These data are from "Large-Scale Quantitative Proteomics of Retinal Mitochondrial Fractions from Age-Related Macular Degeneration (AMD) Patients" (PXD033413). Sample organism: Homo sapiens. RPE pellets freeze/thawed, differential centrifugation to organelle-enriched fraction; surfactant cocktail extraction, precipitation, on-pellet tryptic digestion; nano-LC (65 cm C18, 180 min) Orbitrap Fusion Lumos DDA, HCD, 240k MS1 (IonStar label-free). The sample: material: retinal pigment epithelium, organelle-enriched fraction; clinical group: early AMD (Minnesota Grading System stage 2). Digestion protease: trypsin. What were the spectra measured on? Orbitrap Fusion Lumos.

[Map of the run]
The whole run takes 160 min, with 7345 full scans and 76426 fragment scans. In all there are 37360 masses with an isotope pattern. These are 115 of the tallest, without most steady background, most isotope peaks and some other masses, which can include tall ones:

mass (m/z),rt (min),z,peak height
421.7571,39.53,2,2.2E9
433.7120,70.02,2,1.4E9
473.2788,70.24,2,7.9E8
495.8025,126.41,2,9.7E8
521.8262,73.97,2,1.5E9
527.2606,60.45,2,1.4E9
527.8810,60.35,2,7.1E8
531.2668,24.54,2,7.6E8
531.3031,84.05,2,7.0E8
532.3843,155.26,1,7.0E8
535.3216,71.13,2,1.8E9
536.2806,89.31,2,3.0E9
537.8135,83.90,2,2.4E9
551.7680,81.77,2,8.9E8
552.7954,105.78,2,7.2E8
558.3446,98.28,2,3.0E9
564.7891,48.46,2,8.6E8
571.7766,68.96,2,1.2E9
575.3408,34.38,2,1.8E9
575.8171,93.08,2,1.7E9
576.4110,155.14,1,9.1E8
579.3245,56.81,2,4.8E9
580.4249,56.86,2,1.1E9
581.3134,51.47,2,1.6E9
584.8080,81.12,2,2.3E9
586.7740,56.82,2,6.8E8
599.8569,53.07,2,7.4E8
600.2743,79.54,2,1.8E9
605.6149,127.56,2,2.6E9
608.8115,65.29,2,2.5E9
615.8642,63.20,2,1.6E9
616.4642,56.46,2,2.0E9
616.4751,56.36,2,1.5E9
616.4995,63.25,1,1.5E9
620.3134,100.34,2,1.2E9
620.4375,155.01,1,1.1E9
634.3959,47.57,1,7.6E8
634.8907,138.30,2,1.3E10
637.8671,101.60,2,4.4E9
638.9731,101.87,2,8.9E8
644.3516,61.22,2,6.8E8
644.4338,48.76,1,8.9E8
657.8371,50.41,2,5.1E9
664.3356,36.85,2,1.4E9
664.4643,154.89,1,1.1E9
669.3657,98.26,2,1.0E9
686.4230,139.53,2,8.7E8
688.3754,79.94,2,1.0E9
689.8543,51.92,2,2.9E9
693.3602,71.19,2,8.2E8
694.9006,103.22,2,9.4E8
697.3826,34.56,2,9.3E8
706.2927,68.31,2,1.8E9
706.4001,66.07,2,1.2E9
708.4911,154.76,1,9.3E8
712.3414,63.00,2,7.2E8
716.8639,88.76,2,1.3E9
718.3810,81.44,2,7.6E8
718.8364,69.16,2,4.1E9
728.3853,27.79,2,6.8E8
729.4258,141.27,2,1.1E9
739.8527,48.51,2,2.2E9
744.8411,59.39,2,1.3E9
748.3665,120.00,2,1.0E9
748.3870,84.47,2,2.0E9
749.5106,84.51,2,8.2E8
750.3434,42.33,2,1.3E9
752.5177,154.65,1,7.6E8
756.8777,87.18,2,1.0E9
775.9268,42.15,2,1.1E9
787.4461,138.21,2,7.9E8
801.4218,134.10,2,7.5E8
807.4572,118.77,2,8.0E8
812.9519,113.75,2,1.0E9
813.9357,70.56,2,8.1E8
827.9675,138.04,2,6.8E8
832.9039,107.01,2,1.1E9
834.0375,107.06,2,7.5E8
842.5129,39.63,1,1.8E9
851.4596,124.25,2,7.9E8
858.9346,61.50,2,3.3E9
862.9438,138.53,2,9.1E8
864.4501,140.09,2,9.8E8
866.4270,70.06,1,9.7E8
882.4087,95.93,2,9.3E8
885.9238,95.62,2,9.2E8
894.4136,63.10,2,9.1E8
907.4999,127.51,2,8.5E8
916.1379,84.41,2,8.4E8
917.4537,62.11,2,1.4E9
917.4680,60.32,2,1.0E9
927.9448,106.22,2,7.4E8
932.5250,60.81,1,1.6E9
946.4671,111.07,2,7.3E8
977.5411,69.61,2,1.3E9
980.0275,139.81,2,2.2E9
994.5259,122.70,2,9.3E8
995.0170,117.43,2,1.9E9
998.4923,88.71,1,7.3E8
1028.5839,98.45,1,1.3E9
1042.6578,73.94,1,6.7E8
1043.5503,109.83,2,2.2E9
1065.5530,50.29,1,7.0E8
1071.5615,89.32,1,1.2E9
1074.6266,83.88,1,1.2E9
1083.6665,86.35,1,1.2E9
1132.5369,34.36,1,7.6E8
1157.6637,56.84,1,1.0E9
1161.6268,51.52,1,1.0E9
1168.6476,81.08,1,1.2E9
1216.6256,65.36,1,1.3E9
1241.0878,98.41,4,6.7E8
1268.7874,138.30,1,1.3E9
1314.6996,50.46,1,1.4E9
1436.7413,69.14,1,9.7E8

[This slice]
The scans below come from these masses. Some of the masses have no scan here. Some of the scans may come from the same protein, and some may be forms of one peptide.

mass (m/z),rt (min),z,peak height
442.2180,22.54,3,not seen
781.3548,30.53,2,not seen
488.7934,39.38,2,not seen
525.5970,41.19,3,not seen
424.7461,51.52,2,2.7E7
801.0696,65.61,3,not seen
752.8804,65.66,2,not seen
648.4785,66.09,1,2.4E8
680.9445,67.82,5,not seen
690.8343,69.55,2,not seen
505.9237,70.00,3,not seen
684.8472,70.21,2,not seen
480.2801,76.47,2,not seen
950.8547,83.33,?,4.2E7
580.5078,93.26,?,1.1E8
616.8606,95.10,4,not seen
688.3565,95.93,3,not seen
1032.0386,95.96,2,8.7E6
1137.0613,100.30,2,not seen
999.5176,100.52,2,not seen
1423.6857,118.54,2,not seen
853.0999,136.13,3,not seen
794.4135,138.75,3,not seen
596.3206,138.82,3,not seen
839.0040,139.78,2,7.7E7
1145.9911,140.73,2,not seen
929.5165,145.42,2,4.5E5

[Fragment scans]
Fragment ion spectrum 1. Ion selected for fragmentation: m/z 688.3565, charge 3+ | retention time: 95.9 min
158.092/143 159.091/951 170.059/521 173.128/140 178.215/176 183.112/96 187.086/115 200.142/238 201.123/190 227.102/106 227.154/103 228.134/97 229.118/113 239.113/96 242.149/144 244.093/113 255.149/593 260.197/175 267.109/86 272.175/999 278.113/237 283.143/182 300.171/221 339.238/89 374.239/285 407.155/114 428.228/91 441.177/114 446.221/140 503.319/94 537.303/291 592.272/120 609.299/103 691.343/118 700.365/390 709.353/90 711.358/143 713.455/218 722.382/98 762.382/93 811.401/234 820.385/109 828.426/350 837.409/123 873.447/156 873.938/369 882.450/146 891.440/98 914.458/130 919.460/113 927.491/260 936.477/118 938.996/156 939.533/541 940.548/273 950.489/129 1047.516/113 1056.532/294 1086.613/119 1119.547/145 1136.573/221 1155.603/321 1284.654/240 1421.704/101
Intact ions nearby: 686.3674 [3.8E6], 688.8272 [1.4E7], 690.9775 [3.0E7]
Marked peaks: {"y2 +IK": 260.197, "y3 +N": 374.239, "y4 +Y": 537.303, "y5 +Y": 700.365, "y6 +Q": 828.426, "y7 +V": 927.491, "y8 +E": 1056.532, "y9 +V": 1155.603, "y10 +E": 1284.654, "y11 +H": 1421.704, "y11(2+)": 711.358, "y14(2+) +QLT": 882.450, "y15(2+) +L": 938.996, "b2 +WL": 300.171, "b3 +Q": 428.228, "b9": 1136.573, "y6-NH3": 811.401, "y14-H2O(2+)": 873.447, "y14-NH3(2+)": 873.938, "b7-NH3": 891.440, "b7-NH3(2+)": 446.221, "b9-NH3": 1119.547, "a2": 272.175, "EV-CO internal": 201.123, "VQ internal": 228.134, "EV internal": 229.118, "TH internal": 239.113, "LQ internal": 242.149, "HE internal": 267.109, "YN internal": 278.113, "YYN internal": 441.177, "immonium W": 159.091}
Best match: WLQLTHEVEVQYYNIK [0.99]
From: Stromal interaction molecule 1 (STIM1, Q13586) (or a close relative)
Probable co-eluting peptide: NALKQETEVELYNEFPEPIKLDK/4 at m/z 687.61, with y4 503.319, y6 713.455, b8 914.458, y9 1086.613

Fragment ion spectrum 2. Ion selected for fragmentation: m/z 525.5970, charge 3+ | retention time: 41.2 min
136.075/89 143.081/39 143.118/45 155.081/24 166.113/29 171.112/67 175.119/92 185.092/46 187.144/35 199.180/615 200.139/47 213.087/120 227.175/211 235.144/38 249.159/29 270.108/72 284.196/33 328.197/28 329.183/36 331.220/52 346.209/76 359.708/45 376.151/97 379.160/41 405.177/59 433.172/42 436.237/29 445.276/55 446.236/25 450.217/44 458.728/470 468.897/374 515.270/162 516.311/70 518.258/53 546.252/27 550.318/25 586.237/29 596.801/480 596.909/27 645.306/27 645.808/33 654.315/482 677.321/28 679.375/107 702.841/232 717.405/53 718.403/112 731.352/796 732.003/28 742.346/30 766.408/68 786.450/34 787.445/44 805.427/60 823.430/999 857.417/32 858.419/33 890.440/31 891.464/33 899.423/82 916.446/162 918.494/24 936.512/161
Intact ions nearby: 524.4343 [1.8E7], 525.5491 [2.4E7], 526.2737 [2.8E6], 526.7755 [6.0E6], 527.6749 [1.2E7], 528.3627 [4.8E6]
Marked peaks: {"y1 +R": 175.119, "y2 +R": 331.220, "y2(2+)": 166.113, "y7": 916.446, "y7(2+)": 458.728, "y8(2+) +I": 515.270, "y9(2+) +Y": 596.801, "y10(2+) +D": 654.315, "y11(2+) +P": 702.841, "y11(3+)": 468.897, "y12(2+) +G": 731.352, "b2 +IG": 171.112, "b5 +PDY": 546.252, "y7-NH3": 899.423, "y7-NH3(2+)": 450.217, "y10-H2O(2+)": 645.306, "y10-NH3(2+)": 645.808, "a2": 143.118, "a5": 518.258, "GP internal": 155.081, "PD-CO internal": 185.092, "PD internal": 213.087, "GPD internal": 270.108, "PDY internal": 376.151, "GPDY internal": 433.172, "PTEEE internal": 586.237, "immonium Y": 136.075}
Best match: IGPDYIPTEEERR [0.99]
From: OCIA domain-containing protein 1 (OCIAD1, Q9NX40)

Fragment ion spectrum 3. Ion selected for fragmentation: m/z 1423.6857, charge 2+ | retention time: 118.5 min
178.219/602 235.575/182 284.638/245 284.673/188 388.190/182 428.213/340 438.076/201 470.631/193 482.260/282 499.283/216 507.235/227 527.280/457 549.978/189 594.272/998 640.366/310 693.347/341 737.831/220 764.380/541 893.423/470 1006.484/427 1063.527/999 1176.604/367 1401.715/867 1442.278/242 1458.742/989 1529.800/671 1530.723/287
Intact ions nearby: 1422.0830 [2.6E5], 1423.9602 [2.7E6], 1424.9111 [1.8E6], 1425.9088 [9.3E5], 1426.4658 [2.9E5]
Marked peaks: {"y5": 507.235, "y6 +S": 594.272, "y7 +V": 693.347, "y8 +A": 764.380, "y9 +E": 893.423, "y11 +GL": 1063.527, "y12 +L": 1176.604, "y15 +PGA": 1401.715, "y16 +G": 1458.742, "y17 +A": 1529.800, "b6": 527.280, "b7 +L": 640.366}
Best match: VGEAGLLSVDC[+57.0215]SEAGPGALGLEAVSDSGTK [0.90]
From: Filamin-B (FLNB, O75369)

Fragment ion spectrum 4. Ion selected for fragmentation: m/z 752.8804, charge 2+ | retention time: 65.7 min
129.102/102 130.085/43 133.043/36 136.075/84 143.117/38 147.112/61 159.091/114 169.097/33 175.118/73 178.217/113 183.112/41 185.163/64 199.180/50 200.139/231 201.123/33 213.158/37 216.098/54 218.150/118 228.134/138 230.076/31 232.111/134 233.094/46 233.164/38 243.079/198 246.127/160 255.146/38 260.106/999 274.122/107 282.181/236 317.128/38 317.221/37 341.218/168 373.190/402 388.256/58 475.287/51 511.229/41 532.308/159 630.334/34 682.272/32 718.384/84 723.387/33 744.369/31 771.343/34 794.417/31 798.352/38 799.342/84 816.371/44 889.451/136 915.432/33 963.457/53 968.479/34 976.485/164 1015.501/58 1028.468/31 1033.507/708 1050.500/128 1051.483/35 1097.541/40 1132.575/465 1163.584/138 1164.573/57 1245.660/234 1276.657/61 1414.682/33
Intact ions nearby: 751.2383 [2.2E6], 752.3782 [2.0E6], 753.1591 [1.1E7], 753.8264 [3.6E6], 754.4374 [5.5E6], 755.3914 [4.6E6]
Marked peaks: {"y1 +K": 147.112, "y2 +A": 218.150, "y3 +V": 317.221, "y4 +A": 388.256, "y5 +S": 475.287, "y6 +G": 532.308, "y7 +W": 718.384, "y9 +GN": 889.451, "y10 +S": 976.485, "y11 +G": 1033.507, "y12 +V": 1132.575, "y13 +I": 1245.660, "b2 +VC[+57.0215]": 260.106, "b3 +I": 373.190, "y1-H2O": 129.102, "y1-NH3": 130.085, "y2-H2O": 200.139, "y2-NH3": 201.123, "y11-H2O": 1015.501, "a2": 232.111, "prec-NH3(2+)": 744.369, "IV-CO internal": 185.163, "IV internal": 213.158, "GSA internal": 216.098, "C[+57.0215]I-CO internal": 246.127, "C[+57.0215]I internal": 274.122, "immonium C(cam)": 133.043, "immonium W": 159.091}
Best match: VC[+57.0215]IVGSGNWGSAVAK [0.99]
From: Glycerol-3-phosphate dehydrogenase 1-like protein (GPD1L, Q8N335)

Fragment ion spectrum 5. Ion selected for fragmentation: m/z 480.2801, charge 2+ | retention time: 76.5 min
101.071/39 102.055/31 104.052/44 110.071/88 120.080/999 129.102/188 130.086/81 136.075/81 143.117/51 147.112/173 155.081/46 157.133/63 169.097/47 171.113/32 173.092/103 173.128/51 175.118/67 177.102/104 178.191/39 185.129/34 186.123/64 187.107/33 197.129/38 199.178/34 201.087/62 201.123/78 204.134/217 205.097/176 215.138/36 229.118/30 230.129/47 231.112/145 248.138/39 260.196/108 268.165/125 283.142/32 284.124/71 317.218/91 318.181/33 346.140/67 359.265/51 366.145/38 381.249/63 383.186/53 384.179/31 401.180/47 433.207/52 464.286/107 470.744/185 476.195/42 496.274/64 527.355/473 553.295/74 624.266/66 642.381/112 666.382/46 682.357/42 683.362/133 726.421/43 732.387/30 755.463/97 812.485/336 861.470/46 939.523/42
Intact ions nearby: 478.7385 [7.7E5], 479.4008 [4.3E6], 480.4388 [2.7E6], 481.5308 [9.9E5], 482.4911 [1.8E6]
Marked peaks: {"y1 +K": 147.112, "y2 +I": 260.196, "y3 +V": 359.265, "y5 +PA": 527.355, "y6 +D": 642.381, "y7 +L": 755.463, "y8 +G": 812.485, "b2 +FG": 205.097, "b3 +L": 318.181, "b4 +D": 433.207, "y1-H2O": 129.102, "y1-NH3": 130.086, "b7-H2O": 682.357, "a2": 177.102, "GL-CO internal": 143.117, "PA internal": 169.097, "GL internal": 171.113, "LD-CO internal": 201.123, "LD internal": 229.118, "PAV internal": 268.165, "DPA internal": 284.124, "PAVI internal": 381.249, "immonium F": 120.080}
Best match: FGLDPAVIK [0.99]
From: Heat shock 70 kDa protein 12A (HSPA12A, O43301)

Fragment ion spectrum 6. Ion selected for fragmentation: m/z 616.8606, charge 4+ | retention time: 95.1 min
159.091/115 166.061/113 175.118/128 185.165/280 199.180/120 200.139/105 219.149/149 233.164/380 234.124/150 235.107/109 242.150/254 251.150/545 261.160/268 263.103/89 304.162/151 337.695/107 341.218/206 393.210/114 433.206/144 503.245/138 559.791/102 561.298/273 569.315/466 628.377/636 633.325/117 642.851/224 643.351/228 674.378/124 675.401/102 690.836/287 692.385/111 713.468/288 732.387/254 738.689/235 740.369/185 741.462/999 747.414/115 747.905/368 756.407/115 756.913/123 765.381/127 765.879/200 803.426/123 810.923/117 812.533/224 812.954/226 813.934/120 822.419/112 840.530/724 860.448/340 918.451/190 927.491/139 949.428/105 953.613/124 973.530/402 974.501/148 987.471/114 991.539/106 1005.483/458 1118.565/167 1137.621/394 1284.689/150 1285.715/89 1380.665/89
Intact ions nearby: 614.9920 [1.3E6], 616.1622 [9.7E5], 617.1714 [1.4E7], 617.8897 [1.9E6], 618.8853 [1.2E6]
Marked peaks: {"y6": 675.401, "y8 +HD": 927.491, "y10 +PL": 1137.621, "y10(2+)": 569.315, "y11 +F": 1284.689, "y11(2+)": 642.851, "y12(2+) +V": 692.385, "y13(2+) +Q": 756.407, "y14(2+) +I": 812.954, "b6": 628.377, "b7 +I": 741.462, "b8 +V": 840.530, "b9 +I": 953.613, "y13-H2O(2+)": 747.414, "y13-NH3(2+)": 747.905, "a7": 713.468, "a8": 812.533, "VIQ internal": 341.218, "y11(2+) M+1": 643.351, "y13(2+) M+1": 756.913}
Best match: RLLTSGIVIQVFPLHDSEALKK [0.90]
From: Anoctamin-10 (ANO10, Q9NW15)

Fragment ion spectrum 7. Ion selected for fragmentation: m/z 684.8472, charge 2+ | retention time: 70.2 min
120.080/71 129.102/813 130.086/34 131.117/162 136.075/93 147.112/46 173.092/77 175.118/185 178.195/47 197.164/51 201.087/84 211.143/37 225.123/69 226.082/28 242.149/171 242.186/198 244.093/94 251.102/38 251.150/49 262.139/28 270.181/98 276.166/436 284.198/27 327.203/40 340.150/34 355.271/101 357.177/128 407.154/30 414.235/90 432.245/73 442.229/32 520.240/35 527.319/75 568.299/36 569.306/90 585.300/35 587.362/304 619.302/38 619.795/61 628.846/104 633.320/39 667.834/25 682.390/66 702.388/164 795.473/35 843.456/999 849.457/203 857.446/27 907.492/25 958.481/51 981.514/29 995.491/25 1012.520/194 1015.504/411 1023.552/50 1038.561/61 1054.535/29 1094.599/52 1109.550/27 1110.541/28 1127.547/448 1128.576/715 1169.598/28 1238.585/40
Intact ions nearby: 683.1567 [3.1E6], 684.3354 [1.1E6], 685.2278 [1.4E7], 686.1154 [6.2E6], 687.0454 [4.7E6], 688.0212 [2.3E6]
Marked peaks: {"y1 +R": 175.118, "y5": 587.362, "y6 +D": 702.388, "y7 +F": 849.457, "y8 +Y": 1012.520, "y9 +D": 1127.547, "b2 +LQ": 242.149, "b3 +D": 357.177, "b4 +Y": 520.240, "y8-NH3": 995.491, "y10-NH3": 1238.585, "y10-H2O(2+)": 619.302, "y10-NH3(2+)": 619.795, "b2-NH3": 225.123, "b3-NH3": 340.150, "QDY internal": 407.154, "immonium F": 120.080, "immonium Y": 136.075}
Best match: LQDYFDGNLKR [0.99]
From: Protein disulfide-isomerase A3 (PDIA3, P30101)

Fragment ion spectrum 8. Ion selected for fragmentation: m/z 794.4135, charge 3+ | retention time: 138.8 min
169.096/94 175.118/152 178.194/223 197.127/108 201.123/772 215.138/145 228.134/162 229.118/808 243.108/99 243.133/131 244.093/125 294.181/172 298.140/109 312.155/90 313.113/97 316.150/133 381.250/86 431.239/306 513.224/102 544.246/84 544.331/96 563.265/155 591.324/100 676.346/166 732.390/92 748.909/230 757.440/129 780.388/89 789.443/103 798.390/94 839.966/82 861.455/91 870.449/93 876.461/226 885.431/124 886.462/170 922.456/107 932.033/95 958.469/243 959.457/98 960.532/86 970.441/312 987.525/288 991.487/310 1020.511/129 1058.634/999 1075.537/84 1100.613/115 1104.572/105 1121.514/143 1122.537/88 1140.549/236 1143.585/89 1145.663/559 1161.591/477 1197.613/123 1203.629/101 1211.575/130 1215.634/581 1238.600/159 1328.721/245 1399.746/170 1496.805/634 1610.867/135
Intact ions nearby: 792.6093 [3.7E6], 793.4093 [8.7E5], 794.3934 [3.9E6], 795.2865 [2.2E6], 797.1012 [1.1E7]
Marked peaks: {"y2 +FK": 294.181, "y3 +H": 431.239, "y4 +L": 544.331, "y6 +NV": 757.440, "y8 +TE": 987.525, "y9 +I": 1100.613, "y10 +S[+27.9949]": 1215.634, "y11 +I": 1328.721, "y12 +A": 1399.746, "y13 +P": 1496.805, "y13(2+)": 748.909, "y14 +N": 1610.867, "y18(2+)": 1020.511, "b2 +VE": 229.118, "b8": 885.431, "y10-H2O": 1197.613, "y15-NH3(2+)": 861.455, "a2": 201.123, "PA internal": 169.096, "IT-H2O internal": 197.127, "IT internal": 215.138, "VQ internal": 228.134, "QN internal": 243.108, "EL internal": 243.133, "EN internal": 244.093, "LSD-H2O internal": 298.140, "LSD internal": 316.150}
Best match: VELSDVQNPAIS[+27.9949]ITENVLHFK [0.90]
From: Very-long-chain (3R)-3-hydroxyacyl-CoA dehydratase 3 (HACD3, Q9P035)

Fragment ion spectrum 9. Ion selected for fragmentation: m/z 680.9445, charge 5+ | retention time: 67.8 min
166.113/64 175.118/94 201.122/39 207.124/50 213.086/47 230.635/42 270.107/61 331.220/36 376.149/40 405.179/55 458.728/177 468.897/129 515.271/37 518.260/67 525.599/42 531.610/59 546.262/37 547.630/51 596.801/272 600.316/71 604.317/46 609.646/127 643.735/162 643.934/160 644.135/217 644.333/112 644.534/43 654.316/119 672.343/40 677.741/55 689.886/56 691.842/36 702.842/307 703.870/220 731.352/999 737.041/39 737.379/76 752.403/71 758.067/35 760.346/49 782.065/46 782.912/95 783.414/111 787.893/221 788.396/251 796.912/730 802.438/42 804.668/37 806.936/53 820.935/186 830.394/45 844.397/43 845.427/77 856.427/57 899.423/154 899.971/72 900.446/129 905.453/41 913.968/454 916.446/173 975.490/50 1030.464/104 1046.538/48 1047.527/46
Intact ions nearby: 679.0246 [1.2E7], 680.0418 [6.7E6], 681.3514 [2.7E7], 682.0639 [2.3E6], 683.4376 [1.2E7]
Against scan 2, this peptide measures about 1825.92 Da heavier. The peaks in common include scan 2's y7, y7(2+), y8(2+), y9(2+), y10(2+), y11(2+), y11(3+) and y12(2+).
Marked peaks: {"y1 +R": 175.118, "y2 +R": 331.220, "y2(2+)": 166.113, "y3(2+) +E": 230.635, "y7": 916.446, "y7(2+)": 458.728, "y8(2+) +I": 515.271, "y9(2+) +Y": 596.801, "y10(2+) +D": 654.316, "y11(2+) +P": 702.842, "y11(3+)": 468.897, "y12(2+) +G": 731.352, "y13(2+) +I": 787.893, "y13(3+)": 525.599, "y14(2+) +H": 856.427, "y19(3+)": 758.067, "y27(5+)": 643.735, "b9": 1030.464, "b12(2+) +VPR": 691.842, "b14(2+) +PI": 796.912, "b14(3+)": 531.610, "b16(2+) +PH": 913.968, "b16(3+)": 609.646, "b20(3+)": 737.041, "y7-NH3": 899.423, "b14-NH3(2+)": 788.396, "b16-NH3(2+)": 905.453, "PD internal": 213.086, "GPD internal": 270.107, "PDY internal": 376.149, "y27(5+) M+1": 643.934, "y27(5+) M+2": 644.135, "y27(5+) M+3": 644.333, "b20(3+) M+1": 737.379}
Best match: ADFREPNAEVPRPIPHIGPDYIPTEEERR [0.99]
From: OCIA domain-containing protein 1 (OCIAD1, Q9NX40)

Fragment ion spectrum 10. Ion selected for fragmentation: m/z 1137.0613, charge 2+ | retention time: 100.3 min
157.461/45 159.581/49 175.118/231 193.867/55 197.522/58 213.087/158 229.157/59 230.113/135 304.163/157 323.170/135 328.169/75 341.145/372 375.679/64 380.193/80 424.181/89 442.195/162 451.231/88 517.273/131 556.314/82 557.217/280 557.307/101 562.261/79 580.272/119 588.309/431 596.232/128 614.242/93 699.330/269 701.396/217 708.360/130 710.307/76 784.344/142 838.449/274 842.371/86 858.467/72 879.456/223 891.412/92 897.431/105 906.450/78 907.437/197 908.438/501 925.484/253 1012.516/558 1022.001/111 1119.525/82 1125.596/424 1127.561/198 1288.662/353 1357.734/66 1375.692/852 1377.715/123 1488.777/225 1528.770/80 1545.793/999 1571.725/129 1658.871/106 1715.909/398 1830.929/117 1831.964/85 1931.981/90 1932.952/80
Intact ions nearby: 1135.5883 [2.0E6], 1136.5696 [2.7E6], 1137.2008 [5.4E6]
Marked peaks: no assignments
Best match: unknown

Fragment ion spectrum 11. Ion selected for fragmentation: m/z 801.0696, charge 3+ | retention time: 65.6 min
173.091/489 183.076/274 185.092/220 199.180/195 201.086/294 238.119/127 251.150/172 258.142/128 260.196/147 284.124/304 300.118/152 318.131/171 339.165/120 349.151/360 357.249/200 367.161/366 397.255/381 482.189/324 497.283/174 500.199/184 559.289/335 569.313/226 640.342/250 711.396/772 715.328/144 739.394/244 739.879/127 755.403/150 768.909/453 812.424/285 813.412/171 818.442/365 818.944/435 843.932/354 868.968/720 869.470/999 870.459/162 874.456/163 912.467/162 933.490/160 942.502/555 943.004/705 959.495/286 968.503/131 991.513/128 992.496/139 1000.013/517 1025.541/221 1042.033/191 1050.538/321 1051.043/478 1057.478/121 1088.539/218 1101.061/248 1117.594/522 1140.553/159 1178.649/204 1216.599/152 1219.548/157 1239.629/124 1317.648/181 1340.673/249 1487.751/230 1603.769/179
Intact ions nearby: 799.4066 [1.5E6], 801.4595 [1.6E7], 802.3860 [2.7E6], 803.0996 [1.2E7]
Marked peaks: no assignments
Best match: unidentified

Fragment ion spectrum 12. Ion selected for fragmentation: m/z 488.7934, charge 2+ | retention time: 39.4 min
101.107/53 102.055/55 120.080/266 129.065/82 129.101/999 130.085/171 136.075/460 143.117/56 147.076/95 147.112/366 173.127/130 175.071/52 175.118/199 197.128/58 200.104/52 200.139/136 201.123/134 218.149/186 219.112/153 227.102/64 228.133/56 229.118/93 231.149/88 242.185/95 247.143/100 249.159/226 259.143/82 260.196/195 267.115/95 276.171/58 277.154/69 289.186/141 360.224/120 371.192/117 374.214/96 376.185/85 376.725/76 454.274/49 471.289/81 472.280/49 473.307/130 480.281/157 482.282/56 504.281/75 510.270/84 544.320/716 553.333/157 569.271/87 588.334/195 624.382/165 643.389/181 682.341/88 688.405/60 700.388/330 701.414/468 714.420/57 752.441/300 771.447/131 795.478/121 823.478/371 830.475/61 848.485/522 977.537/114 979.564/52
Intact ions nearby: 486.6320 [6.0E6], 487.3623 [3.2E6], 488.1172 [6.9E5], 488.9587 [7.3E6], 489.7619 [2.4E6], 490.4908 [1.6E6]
Marked peaks: {"y1 +K": 147.112, "y2 +A": 218.149, "y3 +A": 289.186, "y4 +A": 360.224, "y5 +I": 473.307, "y6 +D": 588.334, "y7 +I": 701.414, "y8 +F": 848.485, "b2 +KF": 276.171, "b4 +ID": 504.281, "b6 +IA": 688.405, "b8 +AA": 830.475, "y1-H2O": 129.101, "y1-NH3": 130.085, "y2-H2O": 200.139, "y2-NH3": 201.123, "b2-NH3": 259.143, "a1": 101.107, "prec-NH3(2+)": 480.281, "DIAA internal": 371.192, "FID internal": 376.185, "immonium F": 120.080}
Best match: KFIDIAAAK [0.99]
From: DnaJ homolog subfamily C member 3 (DNAJC3, Q13217)
Probable co-eluting peptide: TRPVVAAGAVGLAQR/3 at m/z 489.29, with y1 175.118, y3 374.214, b4 454.274, y5 544.320, b6 624.382, y6 643.389, y7 714.420, b8 752.441, y8 771.447, b9 823.478, b11 979.564

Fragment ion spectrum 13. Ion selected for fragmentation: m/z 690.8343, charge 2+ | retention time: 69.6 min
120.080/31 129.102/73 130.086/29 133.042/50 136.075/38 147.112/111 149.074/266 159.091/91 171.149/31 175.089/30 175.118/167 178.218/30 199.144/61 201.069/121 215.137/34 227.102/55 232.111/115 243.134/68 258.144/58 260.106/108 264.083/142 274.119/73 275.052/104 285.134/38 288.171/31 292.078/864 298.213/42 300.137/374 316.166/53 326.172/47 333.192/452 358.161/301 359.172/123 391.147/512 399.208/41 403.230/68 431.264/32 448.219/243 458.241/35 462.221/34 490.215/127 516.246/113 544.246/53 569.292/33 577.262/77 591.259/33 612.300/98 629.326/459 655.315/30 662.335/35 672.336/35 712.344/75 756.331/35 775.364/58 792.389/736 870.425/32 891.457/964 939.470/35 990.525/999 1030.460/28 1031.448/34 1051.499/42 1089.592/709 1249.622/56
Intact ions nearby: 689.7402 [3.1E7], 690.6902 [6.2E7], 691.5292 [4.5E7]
Marked peaks: {"y1 +R": 175.118, "y3 +VE": 403.230, "y5 +PE": 629.326, "y6 +Y": 792.389, "y7 +V": 891.457, "y8 +V": 990.525, "y9 +V": 1089.592, "y10 +C[+57.0215]": 1249.622, "b2 +MC[+57.0215]": 292.078, "b3 +V": 391.147, "b4 +V": 490.215, "y5-NH3": 612.300, "y6-NH3": 775.364, "a2": 264.083, "a4": 462.221, "VV-CO internal": 171.149, "VV internal": 199.144, "PE internal": 227.102, "C[+57.0215]V-CO internal": 232.111, "C[+57.0215]V internal": 260.106, "VVV internal": 298.213, "PEV internal": 326.172, "EVE internal": 358.161, "C[+57.0215]VV internal": 359.172, "C[+57.0215]VVV internal": 458.241, "immonium C(cam)": 133.042, "immonium Y": 136.075}
Best match: MC[+57.0215]VVVYPEVER [0.99]
From: Large neutral amino acids transporter small subunit 2 (SLC7A8, Q9UHI5)
Probable co-eluting peptide: HFIEQGINVC[+57.0215]LC[+57.0215]QSYAK/3 at m/z 689.66, with y1 147.112, b2 285.134, b5 655.315, b6 712.344, y6 756.331, b8 939.470

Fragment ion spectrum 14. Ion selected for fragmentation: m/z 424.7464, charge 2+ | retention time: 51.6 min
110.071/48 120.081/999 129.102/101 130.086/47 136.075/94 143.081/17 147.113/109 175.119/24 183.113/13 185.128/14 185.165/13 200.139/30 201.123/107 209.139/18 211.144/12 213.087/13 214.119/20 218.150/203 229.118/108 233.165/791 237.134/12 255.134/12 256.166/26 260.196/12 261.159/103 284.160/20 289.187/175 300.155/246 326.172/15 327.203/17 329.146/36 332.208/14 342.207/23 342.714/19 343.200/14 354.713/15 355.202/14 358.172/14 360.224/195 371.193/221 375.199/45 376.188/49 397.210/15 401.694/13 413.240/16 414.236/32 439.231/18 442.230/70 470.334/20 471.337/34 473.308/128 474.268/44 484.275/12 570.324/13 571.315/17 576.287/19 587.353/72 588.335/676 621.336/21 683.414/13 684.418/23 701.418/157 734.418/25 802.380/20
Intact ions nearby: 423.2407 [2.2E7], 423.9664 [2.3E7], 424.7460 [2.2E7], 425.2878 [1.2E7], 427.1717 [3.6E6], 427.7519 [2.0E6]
Relative to scan 12, this peptide measures about 128.09 Da lighter. Shared peaks include scan 12's y1, y2, y3, y4, y5, y6 and y7. Shifted by that mass: scan 12's b4 to 376.188 (b3 here).
Marked peaks: {"y1 +K": 147.113, "y2 +A": 218.150, "y3 +A": 289.187, "y4 +A": 360.224, "y5 +I": 473.308, "y6 +D": 588.335, "y7 +I": 701.418, "b2 +FI": 261.159, "b3 +D": 376.188, "y1-H2O": 129.102, "y1-NH3": 130.086, "y2-H2O": 200.139, "y2-NH3": 201.123, "y4-NH3": 343.200, "y6-H2O": 570.324, "y7-H2O": 683.414, "y7-H2O(2+)": 342.207, "a2": 233.165, "AA internal": 143.081, "IA internal": 185.128, "AAA internal": 214.119, "ID internal": 229.118, "IAA internal": 256.166, "DIA internal": 300.155, "IAAA internal": 327.203, "DIAA internal": 371.193, "IDIA internal": 413.240, "immonium F": 120.081}
Best match: FIDIAAAK [0.99]
From: DnaJ homolog subfamily C member 3 (DNAJC3, Q13217)

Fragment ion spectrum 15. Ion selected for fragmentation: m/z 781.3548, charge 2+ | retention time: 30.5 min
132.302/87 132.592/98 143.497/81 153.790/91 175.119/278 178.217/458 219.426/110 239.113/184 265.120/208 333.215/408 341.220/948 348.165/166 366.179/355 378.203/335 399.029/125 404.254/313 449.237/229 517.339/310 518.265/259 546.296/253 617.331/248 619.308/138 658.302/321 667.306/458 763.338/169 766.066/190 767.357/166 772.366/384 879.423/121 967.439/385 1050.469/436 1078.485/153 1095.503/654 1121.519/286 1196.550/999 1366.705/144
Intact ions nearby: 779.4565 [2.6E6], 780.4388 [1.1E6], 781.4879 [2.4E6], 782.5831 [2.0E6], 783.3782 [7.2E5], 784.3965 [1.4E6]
Marked peaks: {"y1 +R": 175.119, "y6": 767.357, "y8 +AE": 967.439, "y9 +Q": 1095.503, "y10 +T": 1196.550, "y11(2+) +H": 667.306, "b3 +EVH": 366.179, "y9-NH3": 1078.485, "y11-H2O(2+)": 658.302, "b3-H2O": 348.165, "prec-H2O(2+)": 772.366}
Best match: EVHTQAENAEFMR [0.99]
From: Heme oxygenase 1 (HMOX1, P09601)

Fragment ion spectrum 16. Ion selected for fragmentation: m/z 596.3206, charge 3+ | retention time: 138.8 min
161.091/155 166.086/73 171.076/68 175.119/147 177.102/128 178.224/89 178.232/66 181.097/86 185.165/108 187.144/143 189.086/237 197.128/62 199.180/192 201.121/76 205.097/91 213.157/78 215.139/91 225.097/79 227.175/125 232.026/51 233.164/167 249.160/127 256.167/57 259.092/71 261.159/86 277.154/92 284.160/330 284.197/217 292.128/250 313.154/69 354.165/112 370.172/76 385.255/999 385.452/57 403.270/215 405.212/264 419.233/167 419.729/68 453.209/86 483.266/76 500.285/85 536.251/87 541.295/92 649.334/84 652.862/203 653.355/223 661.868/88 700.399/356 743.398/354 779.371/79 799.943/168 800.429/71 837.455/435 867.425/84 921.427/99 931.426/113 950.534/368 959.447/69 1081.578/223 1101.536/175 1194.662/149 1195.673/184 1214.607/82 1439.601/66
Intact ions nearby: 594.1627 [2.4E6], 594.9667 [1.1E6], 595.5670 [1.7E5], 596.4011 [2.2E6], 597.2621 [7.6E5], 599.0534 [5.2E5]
Marked peaks: {"y1 +R": 175.119, "y3 +PL": 385.255, "y4 +D": 500.285, "y6 +SL": 700.399, "y7 +H": 837.455, "y7(2+)": 419.233, "y8 +L": 950.534, "y9 +M": 1081.578, "y9(2+)": 541.295, "y10 +L": 1194.662, "y11(2+) +Q": 661.868, "y12(2+) +Y": 743.398, "y13(2+) +I": 799.943, "b2 +ST": 189.086, "y11-H2O(2+)": 652.862, "y11-NH3(2+)": 653.355, "b2-H2O": 171.076, "b3-H2O": 284.160, "a2": 161.091, "TI-CO internal": 187.144, "TI-H2O internal": 197.128, "SL internal": 201.121, "TI internal": 215.139, "HS internal": 225.097, "IY-CO internal": 249.160, "IY internal": 277.154, "YQ internal": 292.128, "IYQ internal": 405.212, "HSLD internal": 453.209, "YQLM internal": 536.251, "y10 M+1": 1195.673}
Best match: STIYQLMLHSLDPLR [0.99]
From: Sodium/potassium/calcium exchanger 1 (SLC24A1, O60721)

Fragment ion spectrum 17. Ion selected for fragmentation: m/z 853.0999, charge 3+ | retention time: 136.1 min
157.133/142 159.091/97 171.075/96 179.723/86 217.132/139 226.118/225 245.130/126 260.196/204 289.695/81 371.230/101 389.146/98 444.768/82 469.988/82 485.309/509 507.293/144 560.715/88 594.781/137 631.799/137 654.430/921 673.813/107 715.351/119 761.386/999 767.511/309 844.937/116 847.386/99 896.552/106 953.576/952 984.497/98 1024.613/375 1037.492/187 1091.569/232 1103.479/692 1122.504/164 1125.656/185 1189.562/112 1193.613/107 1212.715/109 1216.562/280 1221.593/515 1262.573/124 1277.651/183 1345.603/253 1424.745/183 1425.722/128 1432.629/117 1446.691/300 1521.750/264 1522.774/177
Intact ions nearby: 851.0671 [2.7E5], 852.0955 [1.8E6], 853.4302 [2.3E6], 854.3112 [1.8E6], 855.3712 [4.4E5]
Marked peaks: {"y6": 654.430, "y7 +I": 767.511, "y8 +E": 896.552, "y9 +G": 953.576, "y10 +A": 1024.613, "y11 +T": 1125.656, "b10": 1103.479, "b11 +L": 1216.562, "b12 +E": 1345.603, "b13 +S": 1432.629, "SD[-18.0106]FG internal": 389.146}
Best match: TFSHELSD[-18.0106]FGLESTAGEIPVVAIR [0.25] / TFSHELS[-18.0106]DFGLESTAGEIPVVAIR [0.10] / something unlisted [0.65]
Positional isomers that this scan does not fully resolve.
From: Protein disulfide-isomerase A3 (PDIA3, P30101), if the peptide is right

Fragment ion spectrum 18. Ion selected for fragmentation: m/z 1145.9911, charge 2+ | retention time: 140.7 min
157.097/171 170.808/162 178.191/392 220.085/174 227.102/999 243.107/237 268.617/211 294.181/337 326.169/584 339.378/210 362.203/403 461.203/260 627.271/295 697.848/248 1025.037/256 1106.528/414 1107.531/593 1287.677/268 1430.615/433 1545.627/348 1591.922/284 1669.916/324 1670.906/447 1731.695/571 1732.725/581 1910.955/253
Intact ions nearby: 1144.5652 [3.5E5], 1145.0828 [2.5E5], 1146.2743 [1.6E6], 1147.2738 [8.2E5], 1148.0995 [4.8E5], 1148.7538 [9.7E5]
Marked peaks: {"y2 +FK": 294.181, "y11": 1430.615, "y12 +D": 1545.627, "y13 +W": 1731.695, "b4": 461.203, "PEV internal": 326.169}
Best match: FSPEVWDETC[+57.0215]NC[+57.0215]MLDIFK [0.90]
From: Brefeldin A-inhibited guanine nucleotide-exchange protein 2 (ARFGEF2, Q9Y6D5)

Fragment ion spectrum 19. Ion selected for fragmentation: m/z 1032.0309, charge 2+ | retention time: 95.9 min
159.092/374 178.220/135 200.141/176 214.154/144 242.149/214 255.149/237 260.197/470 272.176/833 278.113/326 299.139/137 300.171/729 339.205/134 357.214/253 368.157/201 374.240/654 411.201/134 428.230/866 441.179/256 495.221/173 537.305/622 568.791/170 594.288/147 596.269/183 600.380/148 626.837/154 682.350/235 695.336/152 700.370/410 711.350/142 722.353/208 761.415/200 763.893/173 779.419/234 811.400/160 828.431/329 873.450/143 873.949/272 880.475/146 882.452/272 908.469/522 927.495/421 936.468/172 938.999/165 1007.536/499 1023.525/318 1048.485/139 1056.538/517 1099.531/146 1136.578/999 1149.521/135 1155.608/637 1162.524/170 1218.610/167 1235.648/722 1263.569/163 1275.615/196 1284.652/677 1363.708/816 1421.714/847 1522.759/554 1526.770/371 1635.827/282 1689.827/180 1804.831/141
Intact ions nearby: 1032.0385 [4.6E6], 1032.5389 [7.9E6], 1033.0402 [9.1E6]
The same neutral mass as scan 1, at another charge and at about the same time. Shared peaks include scan 1's y7, y8, y9, y10, y11, y11(2+), y14(2+) and y15(2+).
Marked peaks: {"y2 +IK": 260.197, "y3 +N": 374.240, "y4 +Y": 537.305, "y5 +Y": 700.370, "y6 +Q": 828.431, "y7 +V": 927.495, "y8 +E": 1056.538, "y9 +V": 1155.608, "y10 +E": 1284.652, "y11 +H": 1421.714, "y11(2+)": 711.350, "y12 +T": 1522.759, "y13 +L": 1635.827, "y14(2+) +Q": 882.452, "y15(2+) +L": 938.999, "b2 +WL": 300.171, "b3 +Q": 428.230, "b6 +LTH": 779.419, "b7 +E": 908.469, "b8 +V": 1007.536, "b9 +E": 1136.578, "b9(2+)": 568.791, "b10 +V": 1235.648, "b11 +Q": 1363.708, "b11(2+)": 682.350, "b12 +Y": 1526.770, "b12(2+)": 763.893, "b13 +Y": 1689.827, "y3-NH3": 357.214, "y6-NH3": 811.400, "y14-H2O(2+)": 873.450, "y14-NH3(2+)": 873.949, "b3-NH3": 411.201, "b6-H2O": 761.415, "b10-NH3": 1218.610, "a2": 272.176, "a7": 880.475, "prec-NH3(2+)": 1023.525, "LQ-CO internal": 214.154, "LQ internal": 242.149, "YN internal": 278.113, "THE internal": 368.157, "YYN internal": 441.179, "HEVE internal": 495.221, "immonium W": 159.092}
Best match: WLQLTHEVEVQYYNIK [0.99]
From: Stromal interaction molecule 1 (STIM1, Q13586) (or a close relative)

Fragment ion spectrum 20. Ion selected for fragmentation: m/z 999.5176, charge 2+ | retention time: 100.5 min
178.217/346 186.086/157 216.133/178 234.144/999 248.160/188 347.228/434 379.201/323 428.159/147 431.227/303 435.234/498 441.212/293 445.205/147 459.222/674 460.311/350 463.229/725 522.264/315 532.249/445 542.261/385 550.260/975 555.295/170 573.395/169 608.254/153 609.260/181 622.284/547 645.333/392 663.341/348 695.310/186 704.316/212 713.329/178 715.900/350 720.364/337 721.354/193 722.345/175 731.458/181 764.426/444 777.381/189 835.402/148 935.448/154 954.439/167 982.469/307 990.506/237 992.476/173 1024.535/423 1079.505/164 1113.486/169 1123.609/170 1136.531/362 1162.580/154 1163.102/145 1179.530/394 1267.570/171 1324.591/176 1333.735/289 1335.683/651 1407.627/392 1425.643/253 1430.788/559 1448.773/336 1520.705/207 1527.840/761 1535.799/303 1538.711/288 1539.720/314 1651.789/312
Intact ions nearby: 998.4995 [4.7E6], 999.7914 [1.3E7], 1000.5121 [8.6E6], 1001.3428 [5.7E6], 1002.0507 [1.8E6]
Marked peaks: no assignments
Best match: unassigned

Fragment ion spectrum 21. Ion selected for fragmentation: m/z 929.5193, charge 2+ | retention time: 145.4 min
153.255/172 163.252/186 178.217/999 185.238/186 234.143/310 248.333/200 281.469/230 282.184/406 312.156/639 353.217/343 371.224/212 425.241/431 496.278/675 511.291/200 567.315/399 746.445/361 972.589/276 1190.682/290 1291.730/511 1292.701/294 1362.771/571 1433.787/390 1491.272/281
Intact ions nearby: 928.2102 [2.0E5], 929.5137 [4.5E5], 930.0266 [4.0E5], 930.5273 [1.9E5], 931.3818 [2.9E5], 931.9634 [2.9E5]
Marked peaks: {"y2 +SK": 234.143, "y7": 746.445, "y11": 1190.682, "y12 +T": 1291.730, "y13 +A": 1362.771, "b3 +[+27.9949]-SVP": 312.156, "b4 +L": 425.241, "b5 +A": 496.278, "b6 +A": 567.315, "PLA internal": 282.184, "PLAA internal": 353.217}
Best match: [+27.9949]-SVPLAATSMLITQGLISK [0.40] / something unlisted [0.60]
From: OCIA domain-containing protein 1 (OCIAD1, Q9NX40), if the peptide is right

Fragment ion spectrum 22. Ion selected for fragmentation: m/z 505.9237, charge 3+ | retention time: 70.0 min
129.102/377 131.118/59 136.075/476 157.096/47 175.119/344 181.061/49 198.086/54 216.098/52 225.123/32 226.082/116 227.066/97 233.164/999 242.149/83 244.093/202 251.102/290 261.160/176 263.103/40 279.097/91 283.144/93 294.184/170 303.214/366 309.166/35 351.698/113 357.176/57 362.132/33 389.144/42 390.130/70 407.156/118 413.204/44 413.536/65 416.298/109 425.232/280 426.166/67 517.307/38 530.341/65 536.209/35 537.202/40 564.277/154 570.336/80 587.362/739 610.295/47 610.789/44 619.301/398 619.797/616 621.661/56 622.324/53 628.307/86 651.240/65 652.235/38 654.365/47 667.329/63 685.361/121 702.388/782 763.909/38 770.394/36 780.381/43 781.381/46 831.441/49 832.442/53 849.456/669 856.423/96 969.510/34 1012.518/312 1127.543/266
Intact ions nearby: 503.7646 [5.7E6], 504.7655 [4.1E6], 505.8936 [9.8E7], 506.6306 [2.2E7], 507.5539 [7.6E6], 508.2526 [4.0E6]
Against scan 7, the neutral mass is about 147.07 Da heavier. Shared peaks include that scan's y1, y5, y6, y7, y8 and y9.
Marked peaks: {"y1 +R": 175.119, "y2 +K": 303.214, "y3 +L": 416.298, "y4 +N": 530.341, "y5 +G": 587.362, "y5(2+)": 294.184, "y6 +D": 702.388, "y6(2+)": 351.698, "y7 +F": 849.456, "y7(2+)": 425.232, "y8 +Y": 1012.518, "y9 +D": 1127.543, "y9(2+)": 564.277, "y10(2+) +Q": 628.307, "b2 +FL": 261.160, "y5-NH3": 570.336, "y6-NH3": 685.361, "y7-H2O": 831.441, "y10-H2O(2+)": 619.301, "y10-NH3(2+)": 619.797, "a2": 233.164, "QD-CO internal": 216.098, "LQ internal": 242.149, "QD internal": 244.093, "DY-CO internal": 251.102, "FD internal": 263.103, "DY internal": 279.097, "LQD internal": 357.176, "QDY internal": 407.156, "DYF internal": 426.166, "immonium Y": 136.075}
Best match: FLQDYFDGNLKR [0.99]
From: Protein disulfide-isomerase A3 (PDIA3, P30101)
Probable co-eluting peptide: GVAGAHGLLC[+57.0215]LLSDHVDKR/4 at m/z 505.27, with b2 157.096, y4 517.307, y5 654.365, y7 856.423, y8 969.510

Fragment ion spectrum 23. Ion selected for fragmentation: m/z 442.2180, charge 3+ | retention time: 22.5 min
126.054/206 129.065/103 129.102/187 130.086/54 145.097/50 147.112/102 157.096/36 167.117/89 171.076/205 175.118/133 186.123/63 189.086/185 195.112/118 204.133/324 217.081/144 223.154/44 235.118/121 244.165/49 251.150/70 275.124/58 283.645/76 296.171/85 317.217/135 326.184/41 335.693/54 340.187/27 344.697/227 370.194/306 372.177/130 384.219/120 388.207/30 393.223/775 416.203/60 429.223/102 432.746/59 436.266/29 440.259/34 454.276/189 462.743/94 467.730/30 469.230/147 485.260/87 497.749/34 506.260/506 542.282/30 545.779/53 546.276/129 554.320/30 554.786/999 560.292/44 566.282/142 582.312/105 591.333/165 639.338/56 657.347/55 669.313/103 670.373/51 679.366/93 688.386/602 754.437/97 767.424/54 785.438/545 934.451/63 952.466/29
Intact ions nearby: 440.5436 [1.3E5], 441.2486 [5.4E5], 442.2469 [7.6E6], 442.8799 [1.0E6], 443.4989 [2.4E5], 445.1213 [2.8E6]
Marked peaks: {"y1 +R": 175.118, "y5": 669.313, "y7(2+) +VR": 462.743, "y8(2+) +S": 506.260, "y9(2+) +P": 554.786, "y9(3+)": 370.194, "b2 +TD": 217.081, "y8-NH3(2+)": 497.749, "y9-H2O(2+)": 545.779, "y9-NH3(2+)": 546.276, "a2": 189.086, "PSVR internal": 440.259}
Best match: TDPSVRPMHER [0.99]
From: OCIA domain-containing protein 1 (OCIAD1, Q9NX40)

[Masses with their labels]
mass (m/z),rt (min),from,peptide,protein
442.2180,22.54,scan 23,TDPSVRPMHER,OCIAD1
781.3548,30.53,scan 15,EVHTQAENAEFMR,HMOX1
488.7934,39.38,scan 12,KFIDIAAAK,DNAJC3
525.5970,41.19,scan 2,IGPDYIPTEEERR,OCIAD1
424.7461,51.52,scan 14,FIDIAAAK,DNAJC3
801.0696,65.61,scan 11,not assigned,-
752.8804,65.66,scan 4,VC[+57.0215]IVGSGNWGSAVAK,GPD1L
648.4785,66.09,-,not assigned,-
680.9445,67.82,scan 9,ADFREPNAEVPRPIPHIGPDYIPTEEERR,OCIAD1
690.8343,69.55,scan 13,MC[+57.0215]VVVYPEVER,SLC7A8
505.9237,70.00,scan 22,FLQDYFDGNLKR,PDIA3
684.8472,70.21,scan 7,LQDYFDGNLKR,PDIA3
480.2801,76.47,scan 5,FGLDPAVIK,HSPA12A
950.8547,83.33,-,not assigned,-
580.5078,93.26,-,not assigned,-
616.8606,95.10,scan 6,RLLTSGIVIQVFPLHDSEALKK,ANO10
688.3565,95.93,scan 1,WLQLTHEVEVQYYNIK,STIM1 (or a close relative)
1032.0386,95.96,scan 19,WLQLTHEVEVQYYNIK,STIM1 (or a close relative)
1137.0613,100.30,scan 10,not assigned,-
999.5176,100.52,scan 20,not assigned,-
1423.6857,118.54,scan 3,VGEAGLLSVDC[+57.0215]SEAGPGALGLEAVSDSGTK,FLNB
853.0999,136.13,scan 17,TFSHELSD[-18.0106]FGLESTAGEIPVVAIR (only a guess),"PDIA3, if the peptide is right"
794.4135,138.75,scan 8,VELSDVQNPAIS[+27.9949]ITENVLHFK,HACD3
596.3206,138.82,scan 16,STIYQLMLHSLDPLR,SLC24A1
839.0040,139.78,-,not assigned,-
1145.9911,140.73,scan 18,FSPEVWDETC[+57.0215]NC[+57.0215]MLDIFK,ARFGEF2
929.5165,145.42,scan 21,[+27.9949]-SVPLAATSMLITQGLISK (only a guess),"OCIAD1, if the peptide is right"

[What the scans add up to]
- Scans 2, 9 and 23: 3 peptides of OCIA domain-containing protein 1 (OCIAD1, Q9NX40). These scans cover residues 5-33 and 218-228 of its 245 residues. Scan 21 may belong here too.
- Scans 7 and 22: 2 peptides of Protein disulfide-isomerase A3 (PDIA3, P30101). These scans cover residues 352-363 of its 505 residues. Scan 17 may belong here too.
- Scans 12 and 14: 2 peptides of DnaJ homolog subfamily C member 3 (DNAJC3, Q13217). These scans cover residues 438-446 of its 504 residues.